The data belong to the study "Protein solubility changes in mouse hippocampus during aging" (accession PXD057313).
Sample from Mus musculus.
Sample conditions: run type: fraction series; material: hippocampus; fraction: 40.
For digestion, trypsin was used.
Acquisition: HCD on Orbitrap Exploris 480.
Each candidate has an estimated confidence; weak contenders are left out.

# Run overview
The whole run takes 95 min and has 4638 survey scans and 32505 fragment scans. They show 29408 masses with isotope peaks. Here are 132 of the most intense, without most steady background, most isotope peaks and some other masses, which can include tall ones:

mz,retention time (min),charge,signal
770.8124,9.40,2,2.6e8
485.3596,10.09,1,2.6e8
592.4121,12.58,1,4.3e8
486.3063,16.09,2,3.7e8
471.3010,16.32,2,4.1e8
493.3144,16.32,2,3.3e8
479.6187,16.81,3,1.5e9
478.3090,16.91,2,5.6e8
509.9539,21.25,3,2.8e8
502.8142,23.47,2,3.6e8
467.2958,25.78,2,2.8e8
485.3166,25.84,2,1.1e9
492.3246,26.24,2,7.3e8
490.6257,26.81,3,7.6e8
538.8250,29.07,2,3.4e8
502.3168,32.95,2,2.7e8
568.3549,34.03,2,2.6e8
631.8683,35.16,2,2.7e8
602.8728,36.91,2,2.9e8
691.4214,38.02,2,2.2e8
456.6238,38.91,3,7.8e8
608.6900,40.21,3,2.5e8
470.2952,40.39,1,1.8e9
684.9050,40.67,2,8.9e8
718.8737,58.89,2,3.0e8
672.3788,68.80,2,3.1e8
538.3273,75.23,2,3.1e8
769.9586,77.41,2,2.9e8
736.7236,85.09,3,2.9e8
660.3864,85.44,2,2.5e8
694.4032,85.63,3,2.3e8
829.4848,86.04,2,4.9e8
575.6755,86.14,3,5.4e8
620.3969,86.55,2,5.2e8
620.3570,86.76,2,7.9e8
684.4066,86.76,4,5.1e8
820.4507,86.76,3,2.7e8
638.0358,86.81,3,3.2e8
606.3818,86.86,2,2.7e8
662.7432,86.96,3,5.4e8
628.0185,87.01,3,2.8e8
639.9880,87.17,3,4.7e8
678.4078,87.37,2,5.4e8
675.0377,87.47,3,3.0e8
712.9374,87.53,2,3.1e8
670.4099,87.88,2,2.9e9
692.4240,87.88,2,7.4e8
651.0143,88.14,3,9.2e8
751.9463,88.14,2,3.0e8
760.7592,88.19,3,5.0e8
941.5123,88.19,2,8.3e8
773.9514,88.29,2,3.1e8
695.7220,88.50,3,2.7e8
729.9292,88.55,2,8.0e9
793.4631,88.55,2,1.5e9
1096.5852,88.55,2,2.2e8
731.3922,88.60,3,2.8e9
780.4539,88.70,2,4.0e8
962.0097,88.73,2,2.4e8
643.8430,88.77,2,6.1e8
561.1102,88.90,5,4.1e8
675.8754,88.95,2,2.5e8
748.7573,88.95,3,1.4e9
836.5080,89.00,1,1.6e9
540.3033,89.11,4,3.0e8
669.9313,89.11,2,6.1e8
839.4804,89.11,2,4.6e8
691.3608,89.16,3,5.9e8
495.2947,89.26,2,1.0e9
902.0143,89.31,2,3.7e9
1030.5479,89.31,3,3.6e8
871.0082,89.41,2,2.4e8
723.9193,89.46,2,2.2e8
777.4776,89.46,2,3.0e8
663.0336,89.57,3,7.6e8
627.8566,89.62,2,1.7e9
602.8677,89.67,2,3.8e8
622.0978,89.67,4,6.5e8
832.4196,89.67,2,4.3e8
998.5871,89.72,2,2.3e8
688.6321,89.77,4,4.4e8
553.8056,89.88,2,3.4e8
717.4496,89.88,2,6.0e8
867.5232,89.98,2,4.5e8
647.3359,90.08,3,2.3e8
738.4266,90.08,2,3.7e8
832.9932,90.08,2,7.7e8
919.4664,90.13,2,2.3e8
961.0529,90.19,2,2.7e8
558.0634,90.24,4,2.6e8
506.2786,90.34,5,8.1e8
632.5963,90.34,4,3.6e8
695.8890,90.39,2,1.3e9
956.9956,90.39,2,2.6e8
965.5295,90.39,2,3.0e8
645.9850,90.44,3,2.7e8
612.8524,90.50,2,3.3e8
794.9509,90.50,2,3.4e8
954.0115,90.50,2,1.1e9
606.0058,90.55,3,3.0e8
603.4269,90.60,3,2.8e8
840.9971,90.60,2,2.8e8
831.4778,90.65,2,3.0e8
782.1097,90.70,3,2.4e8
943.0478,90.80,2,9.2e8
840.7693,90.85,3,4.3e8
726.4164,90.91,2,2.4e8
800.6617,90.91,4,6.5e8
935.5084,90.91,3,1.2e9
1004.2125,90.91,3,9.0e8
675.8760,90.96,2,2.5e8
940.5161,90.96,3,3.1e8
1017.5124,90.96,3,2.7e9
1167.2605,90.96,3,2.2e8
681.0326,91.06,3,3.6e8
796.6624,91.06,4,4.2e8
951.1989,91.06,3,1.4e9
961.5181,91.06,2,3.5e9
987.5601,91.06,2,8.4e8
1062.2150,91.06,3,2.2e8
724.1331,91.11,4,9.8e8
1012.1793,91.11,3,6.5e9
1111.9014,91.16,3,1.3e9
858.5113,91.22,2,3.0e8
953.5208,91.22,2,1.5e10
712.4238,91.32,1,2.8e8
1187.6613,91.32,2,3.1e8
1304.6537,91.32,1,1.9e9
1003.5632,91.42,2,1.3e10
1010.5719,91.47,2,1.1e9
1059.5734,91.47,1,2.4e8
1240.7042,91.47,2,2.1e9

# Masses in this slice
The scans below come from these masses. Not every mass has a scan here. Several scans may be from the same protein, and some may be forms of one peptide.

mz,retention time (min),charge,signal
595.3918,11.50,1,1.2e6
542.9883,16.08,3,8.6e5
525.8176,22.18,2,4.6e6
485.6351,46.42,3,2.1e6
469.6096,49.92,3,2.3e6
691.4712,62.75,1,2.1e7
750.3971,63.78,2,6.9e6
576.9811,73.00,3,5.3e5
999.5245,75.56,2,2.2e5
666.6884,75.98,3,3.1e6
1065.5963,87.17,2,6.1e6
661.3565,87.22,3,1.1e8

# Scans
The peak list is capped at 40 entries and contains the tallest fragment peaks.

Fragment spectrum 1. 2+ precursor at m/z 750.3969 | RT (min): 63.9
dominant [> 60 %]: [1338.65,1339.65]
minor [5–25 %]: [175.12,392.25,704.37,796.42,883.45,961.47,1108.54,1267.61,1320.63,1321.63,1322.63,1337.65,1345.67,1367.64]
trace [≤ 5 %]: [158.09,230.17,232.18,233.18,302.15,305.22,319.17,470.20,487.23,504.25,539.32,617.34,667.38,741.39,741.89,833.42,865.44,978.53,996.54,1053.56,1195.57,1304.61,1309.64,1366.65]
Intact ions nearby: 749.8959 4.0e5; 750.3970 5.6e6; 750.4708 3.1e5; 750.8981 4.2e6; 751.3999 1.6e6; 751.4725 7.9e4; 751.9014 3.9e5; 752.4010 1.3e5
Proposed sequence: [+304.2071]-SFQESLGQGSR [99%]
Fragment assignments: y1-NH3 at 158.09 | y1 at 175.12 | y3-NH3 at 302.15 | cleaved tag at 305.22 | y3 at 319.17 | b1 at 392.25 | y5-NH3 at 487.23 | y5 at 504.25 | b2 at 539.32 | y6 at 617.34 | b3 at 667.38 | y7 at 704.37 | precursor-H2O++ at 741.39 | precursor-H2O++ M+1 at 741.89 | b4 at 796.42 | y8 at 833.42 | b5-H2O at 865.44 | b5 at 883.45 | y9 at 961.47 | b6-H2O at 978.53 | b6 at 996.54 | b7 at 1053.56 | y10 at 1108.54

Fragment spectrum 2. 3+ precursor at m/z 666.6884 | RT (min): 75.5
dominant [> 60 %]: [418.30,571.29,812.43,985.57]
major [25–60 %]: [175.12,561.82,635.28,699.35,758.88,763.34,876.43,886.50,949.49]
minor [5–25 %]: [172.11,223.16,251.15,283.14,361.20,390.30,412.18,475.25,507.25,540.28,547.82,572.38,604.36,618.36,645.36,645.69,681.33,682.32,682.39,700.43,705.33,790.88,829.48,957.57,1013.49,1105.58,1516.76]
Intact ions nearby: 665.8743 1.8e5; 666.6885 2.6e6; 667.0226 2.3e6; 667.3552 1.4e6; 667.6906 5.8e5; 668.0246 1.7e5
Proposed sequence: [+304.2071]-LPGQEGVHIQPM[+15.9949]SER [99%]
Fragment assignments: y1 at 175.12 | int(HI-CO) at 223.16 | int(HI) at 251.15 | int(PGQ) at 283.14 | a1 at 390.30 | int(PGQE) at 412.18 | b1 at 418.30 | y8-CH4SO++ at 475.25 | y8++ at 507.25 | b8++ at 561.82 | y5-CH4SO at 571.29 | b3 at 572.38 | b9++ at 618.36 | y5 at 635.28 | precursor-CH4SO+++ at 645.36 | precursor-CH4SO+++ M+1 at 645.69 | b10++ at 682.39 | y6-CH4SO at 699.35 | b4 at 700.43 | y12-NH3++ at 705.33 | y14-CH4SO++ at 758.88 | y6 at 763.34 | y14++ at 790.88 | y7-CH4SO at 812.43 | b5 at 829.48 | y7 at 876.43 | b6 at 886.50 | y8-CH4SO at 949.49 | a7 at 957.57 | b7 at 985.57 | y8 at 1013.49 | y10-CH4SO at 1105.58 | y14-CH4SO at 1516.76

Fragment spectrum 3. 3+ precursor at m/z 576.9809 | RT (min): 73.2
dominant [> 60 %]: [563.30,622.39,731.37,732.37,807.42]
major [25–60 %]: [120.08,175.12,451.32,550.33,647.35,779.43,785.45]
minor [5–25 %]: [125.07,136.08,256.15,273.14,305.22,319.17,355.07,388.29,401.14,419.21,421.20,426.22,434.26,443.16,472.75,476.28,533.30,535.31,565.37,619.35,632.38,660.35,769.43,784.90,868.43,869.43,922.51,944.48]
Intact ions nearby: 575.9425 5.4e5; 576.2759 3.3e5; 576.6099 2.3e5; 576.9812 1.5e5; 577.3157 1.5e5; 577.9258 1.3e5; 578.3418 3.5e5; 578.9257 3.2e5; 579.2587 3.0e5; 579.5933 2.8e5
Proposed sequence: [+304.2071]-EEPFHYGNK[+304.2071] [99%]
Fragment assignments: F immonium at 120.08 | Y immonium at 136.08 | cleaved tag at 305.22 | b1 at 434.26 | y1 at 451.32 | b5++ at 472.75 | a2 at 535.31 | b2 at 563.30 | y2 at 565.37 | y3 at 622.39 | b3 at 660.35 | a4 at 779.43 | y4 at 785.45 | b4 at 807.42 | y5 at 922.51 | b5 at 944.48

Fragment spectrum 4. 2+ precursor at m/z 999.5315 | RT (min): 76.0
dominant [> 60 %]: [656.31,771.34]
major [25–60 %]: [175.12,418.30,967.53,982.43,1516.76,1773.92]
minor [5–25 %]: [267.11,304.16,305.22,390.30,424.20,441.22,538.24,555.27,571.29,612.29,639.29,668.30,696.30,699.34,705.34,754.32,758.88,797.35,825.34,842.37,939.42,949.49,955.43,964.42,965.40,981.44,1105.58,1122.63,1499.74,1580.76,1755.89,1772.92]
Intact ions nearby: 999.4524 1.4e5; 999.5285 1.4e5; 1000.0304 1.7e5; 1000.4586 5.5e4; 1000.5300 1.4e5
Proposed sequence: [+304.2071]-LPGQEGVHIQPM[+15.9949]SER [90%]
Fragment assignments: y1 at 175.12 | y2 at 304.16 | cleaved tag at 305.22 | a1 at 390.30 | b1 at 418.30 | y5-CH4SO at 571.29 | y6-CH4SO at 699.34 | y12-NH3++ at 705.34 | y8-CH4SO at 949.49 | precursor-CH4SO++ at 967.53 | y10-CH4SO at 1105.58 | b8 at 1122.63 | y14-CH4SO at 1516.76 | y14 at 1580.76

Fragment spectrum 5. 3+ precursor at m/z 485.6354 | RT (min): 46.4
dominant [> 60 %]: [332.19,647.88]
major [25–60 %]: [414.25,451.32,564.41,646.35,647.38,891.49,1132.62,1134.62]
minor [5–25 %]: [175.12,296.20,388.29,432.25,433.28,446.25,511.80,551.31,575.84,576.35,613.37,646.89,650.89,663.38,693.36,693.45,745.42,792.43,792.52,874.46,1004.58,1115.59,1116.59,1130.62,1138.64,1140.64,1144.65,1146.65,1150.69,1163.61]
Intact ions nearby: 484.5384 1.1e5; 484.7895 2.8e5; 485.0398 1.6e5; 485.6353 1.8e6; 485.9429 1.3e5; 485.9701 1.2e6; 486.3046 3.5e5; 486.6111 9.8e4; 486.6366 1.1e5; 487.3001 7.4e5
Proposed sequence: [+304.2071]-RSDVELK[+304.2071] [75%]
Fragment assignments: b3++ at 332.19 | b5++ at 446.25 | y1 at 451.32 | y2 at 564.41 | b3-NH3 at 646.35 | b3 at 663.38 | y3 at 693.45 | b4-NH3 at 745.42 | y4 at 792.52 | b5-NH3 at 874.46 | b5 at 891.49 | b6 at 1004.58

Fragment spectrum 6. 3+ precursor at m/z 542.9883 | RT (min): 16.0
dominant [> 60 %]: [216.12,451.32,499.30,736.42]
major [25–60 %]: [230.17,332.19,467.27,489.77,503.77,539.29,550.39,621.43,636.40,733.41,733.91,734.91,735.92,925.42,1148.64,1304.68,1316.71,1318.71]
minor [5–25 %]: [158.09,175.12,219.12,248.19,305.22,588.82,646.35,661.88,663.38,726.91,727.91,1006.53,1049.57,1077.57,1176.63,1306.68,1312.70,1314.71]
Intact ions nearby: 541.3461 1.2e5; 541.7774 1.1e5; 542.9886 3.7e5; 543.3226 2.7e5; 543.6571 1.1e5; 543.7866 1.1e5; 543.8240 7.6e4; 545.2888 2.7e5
Proposed sequence: [+304.2071]-RSDSQQAVK[+304.2071] [98%]
Fragment assignments: cleaved tag at 305.22 | b3++ at 332.19 | y1 at 451.32 | b6++ at 503.77 | b7++ at 539.29 | y2 at 550.39 | b8++ at 588.82 | y3 at 621.43 | b3-NH3 at 646.35 | b3 at 663.38 | b6 at 1006.53 | a7 at 1049.57 | b7 at 1077.57 | a8 at 1148.64 | b8 at 1176.63

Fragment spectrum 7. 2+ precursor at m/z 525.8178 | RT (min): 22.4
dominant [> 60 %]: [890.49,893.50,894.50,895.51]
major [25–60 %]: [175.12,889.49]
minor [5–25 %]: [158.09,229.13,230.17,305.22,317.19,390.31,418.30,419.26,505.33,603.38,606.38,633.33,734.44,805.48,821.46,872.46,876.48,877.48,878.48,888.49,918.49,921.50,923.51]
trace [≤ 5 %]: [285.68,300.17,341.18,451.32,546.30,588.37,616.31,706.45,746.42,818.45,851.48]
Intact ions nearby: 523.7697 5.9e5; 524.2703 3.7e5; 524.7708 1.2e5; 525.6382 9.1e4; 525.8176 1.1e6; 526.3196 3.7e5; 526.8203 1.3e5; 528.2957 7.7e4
Proposed sequence: [+304.2071]-LSTQAAR [99%]
Fragment assignments: y1-NH3 at 158.09 | y1 at 175.12 | y2-NH3 at 229.13 | y3-NH3 at 300.17 | cleaved tag at 305.22 | y3 at 317.19 | a1 at 390.31 | b1 at 418.30 | b2 at 505.33 | y5 at 546.30 | b3-H2O at 588.37 | b3 at 606.38 | y6-NH3 at 616.31 | y6 at 633.33 | a4 at 706.45 | b4 at 734.44 | b5 at 805.48

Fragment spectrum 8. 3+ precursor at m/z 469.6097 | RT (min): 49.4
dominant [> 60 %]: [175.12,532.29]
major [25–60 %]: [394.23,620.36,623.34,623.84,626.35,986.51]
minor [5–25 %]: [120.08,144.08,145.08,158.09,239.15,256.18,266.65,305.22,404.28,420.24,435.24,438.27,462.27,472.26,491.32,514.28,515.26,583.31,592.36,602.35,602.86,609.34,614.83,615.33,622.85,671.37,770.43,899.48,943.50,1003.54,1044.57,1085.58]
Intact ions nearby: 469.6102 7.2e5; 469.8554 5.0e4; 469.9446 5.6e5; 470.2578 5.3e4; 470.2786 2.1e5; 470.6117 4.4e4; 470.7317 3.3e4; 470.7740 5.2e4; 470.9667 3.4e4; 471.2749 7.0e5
Proposed sequence: [+304.2071]-VSEVRPPYR [99%]
Fragment assignments: y1-NH3 at 158.09 | y1 at 175.12 | int(VR) at 256.18 | y4++ at 266.65 | cleaved tag at 305.22 | y6++ at 394.23 | b1 at 404.28 | y3 at 435.24 | b5++ at 438.27 | int(SEVR) at 472.26 | b2 at 491.32 | y4-H2O at 514.28 | y4-NH3 at 515.26 | y4 at 532.29 | a3 at 592.36 | b3-H2O at 602.35 | b3 at 620.36 | y5-NH3 at 671.37 | y6-NH3 at 770.43 | y7-NH3 at 899.48 | y8-NH3 at 986.51 | y8 at 1003.54

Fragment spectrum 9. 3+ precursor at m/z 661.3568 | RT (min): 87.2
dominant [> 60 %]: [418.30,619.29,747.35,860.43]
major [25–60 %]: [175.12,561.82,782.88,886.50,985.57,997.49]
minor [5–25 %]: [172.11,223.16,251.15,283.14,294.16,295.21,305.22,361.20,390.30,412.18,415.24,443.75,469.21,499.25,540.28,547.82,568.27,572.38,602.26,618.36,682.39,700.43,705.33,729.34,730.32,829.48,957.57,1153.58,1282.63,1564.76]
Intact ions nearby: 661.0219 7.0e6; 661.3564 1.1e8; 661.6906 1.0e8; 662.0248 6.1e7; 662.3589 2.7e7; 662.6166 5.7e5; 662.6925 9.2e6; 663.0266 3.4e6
Relative to scan 2, the neutral mass is about 15.99 Da lighter. Recurring here: scan 2's b4, b5, b6, b7, b8++, b9++, b10++ and y1. Moved by the same mass, divided by the ion's charge: scan 2's y5 to 619.29, y6 to 747.35, y7 to 860.43, y8 to 997.49, y8++ to 499.25.
Proposed sequence: [+304.2071]-LPGQEGVHIQPMSER [99%]
Fragment assignments: y1 at 175.12 | int(HI-CO) at 223.16 | int(HI) at 251.15 | int(PGQ) at 283.14 | int(GVH) at 294.16 | cleaved tag at 305.22 | a1 at 390.30 | int(PGQE) at 412.18 | b1 at 418.30 | int(PGQEG) at 469.21 | y8++ at 499.25 | b8++ at 561.82 | int(PGQEGV) at 568.27 | b3 at 572.38 | y5-NH3 at 602.26 | b9++ at 618.36 | y5 at 619.29 | b10++ at 682.39 | b4 at 700.43 | y6-H2O at 729.34 | y6-NH3 at 730.32 | y6 at 747.35 | y14++ at 782.88 | b5 at 829.48 | y7 at 860.43 | b6 at 886.50 | a7 at 957.57 | b7 at 985.57 | y8 at 997.49 | y10 at 1153.58 | y11 at 1282.63 | y14 at 1564.76

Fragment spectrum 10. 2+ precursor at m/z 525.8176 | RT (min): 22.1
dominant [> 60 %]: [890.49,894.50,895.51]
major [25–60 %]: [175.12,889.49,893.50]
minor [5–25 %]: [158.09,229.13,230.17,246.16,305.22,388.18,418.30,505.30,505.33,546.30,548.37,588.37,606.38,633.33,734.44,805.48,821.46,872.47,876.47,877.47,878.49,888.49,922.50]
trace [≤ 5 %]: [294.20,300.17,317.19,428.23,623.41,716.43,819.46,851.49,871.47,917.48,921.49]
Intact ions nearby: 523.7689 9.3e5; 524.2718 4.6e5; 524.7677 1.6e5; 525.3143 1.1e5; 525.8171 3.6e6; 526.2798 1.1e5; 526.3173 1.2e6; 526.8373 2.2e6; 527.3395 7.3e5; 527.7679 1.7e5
The same precursor as scan 7 and at about the same time. Recurring here: that scan's b2, b3, b4, b5, y1, y3, y5 and y6.
Proposed sequence: [+304.2071]-LSTQAAR [99%]
Fragment assignments: y1-NH3 at 158.09 | y1 at 175.12 | y2-NH3 at 229.13 | y2 at 246.16 | y3-NH3 at 300.17 | cleaved tag at 305.22 | y3 at 317.19 | int(STQA) at 388.18 | b1 at 418.30 | y4-NH3 at 428.23 | b2 at 505.33 | y5 at 546.30 | b3-H2O at 588.37 | b3 at 606.38 | y6 at 633.33 | b4-H2O at 716.43 | b4 at 734.44 | b5 at 805.48

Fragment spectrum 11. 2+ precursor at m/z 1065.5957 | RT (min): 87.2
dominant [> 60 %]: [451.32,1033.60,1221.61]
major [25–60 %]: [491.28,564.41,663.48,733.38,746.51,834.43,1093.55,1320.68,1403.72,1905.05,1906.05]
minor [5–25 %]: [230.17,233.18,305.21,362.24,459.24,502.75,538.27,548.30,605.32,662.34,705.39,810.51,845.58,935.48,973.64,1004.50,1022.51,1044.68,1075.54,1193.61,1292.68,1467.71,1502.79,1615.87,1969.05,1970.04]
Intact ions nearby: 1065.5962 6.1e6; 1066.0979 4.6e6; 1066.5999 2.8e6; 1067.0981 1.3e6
Proposed sequence: [+304.2071]-GEGGGATTSAQVM[+15.9949]VIK[+304.2071] [99%]
Fragment assignments: cleaved tag at 305.21 | b1 at 362.24 | y1 at 451.32 | b2 at 491.28 | b3 at 548.30 | y2 at 564.41 | b4 at 605.32 | b5 at 662.34 | y3 at 663.48 | a6 at 705.39 | b6 at 733.38 | y4-CH4SO at 746.51 | y4 at 810.51 | b7 at 834.43 | y5-CH4SO at 845.58 | b8 at 935.48 | y6-CH4SO at 973.64 | b9-H2O at 1004.50 | b9 at 1022.51 | precursor-CH4SO++ at 1033.60 | y7-CH4SO at 1044.68 | b10-H2O at 1075.54 | b10 at 1093.55 | a11 at 1193.61 | b11 at 1221.61 | a12 at 1292.68 | b12 at 1320.68 | b13-CH4SO at 1403.72 | b13 at 1467.71 | b14-CH4SO at 1502.79 | b15-CH4SO at 1615.87

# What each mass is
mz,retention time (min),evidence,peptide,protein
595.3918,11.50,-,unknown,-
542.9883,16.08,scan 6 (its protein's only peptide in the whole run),[+304.2071]-RSDSQQAVK[+304.2071],Snx17 (rests on one peptide)
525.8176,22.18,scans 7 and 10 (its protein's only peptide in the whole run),[+304.2071]-LSTQAAR,Lysmd2 (rests on one peptide)
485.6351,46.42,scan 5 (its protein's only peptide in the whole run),[+304.2071]-RSDVELK[+304.2071] (uncertain),"Upf3b, if the peptide is right (rests on one peptide)"
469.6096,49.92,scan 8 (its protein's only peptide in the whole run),[+304.2071]-VSEVRPPYR,Purg (rests on one peptide)
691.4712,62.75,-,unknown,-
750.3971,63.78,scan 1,[+304.2071]-SFQESLGQGSR,Prickle2
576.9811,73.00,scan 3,[+304.2071]-EEPFHYGNK[+304.2071],Prickle2
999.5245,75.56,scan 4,[+304.2071]-LPGQEGVHIQPM[+15.9949]SER,Prickle2
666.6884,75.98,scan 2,[+304.2071]-LPGQEGVHIQPM[+15.9949]SER,Prickle2
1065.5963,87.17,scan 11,[+304.2071]-GEGGGATTSAQVM[+15.9949]VIK[+304.2071],Mecp2
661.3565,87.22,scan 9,[+304.2071]-LPGQEGVHIQPMSER,Prickle2

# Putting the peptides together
- Scans 1, 2, 3, 4 and 9: 3 peptides of Prickle-like protein 2 (Prickle2, Q80Y24). These scans cover residues 398-406, 655-669 and 732-742 of its 845 residues.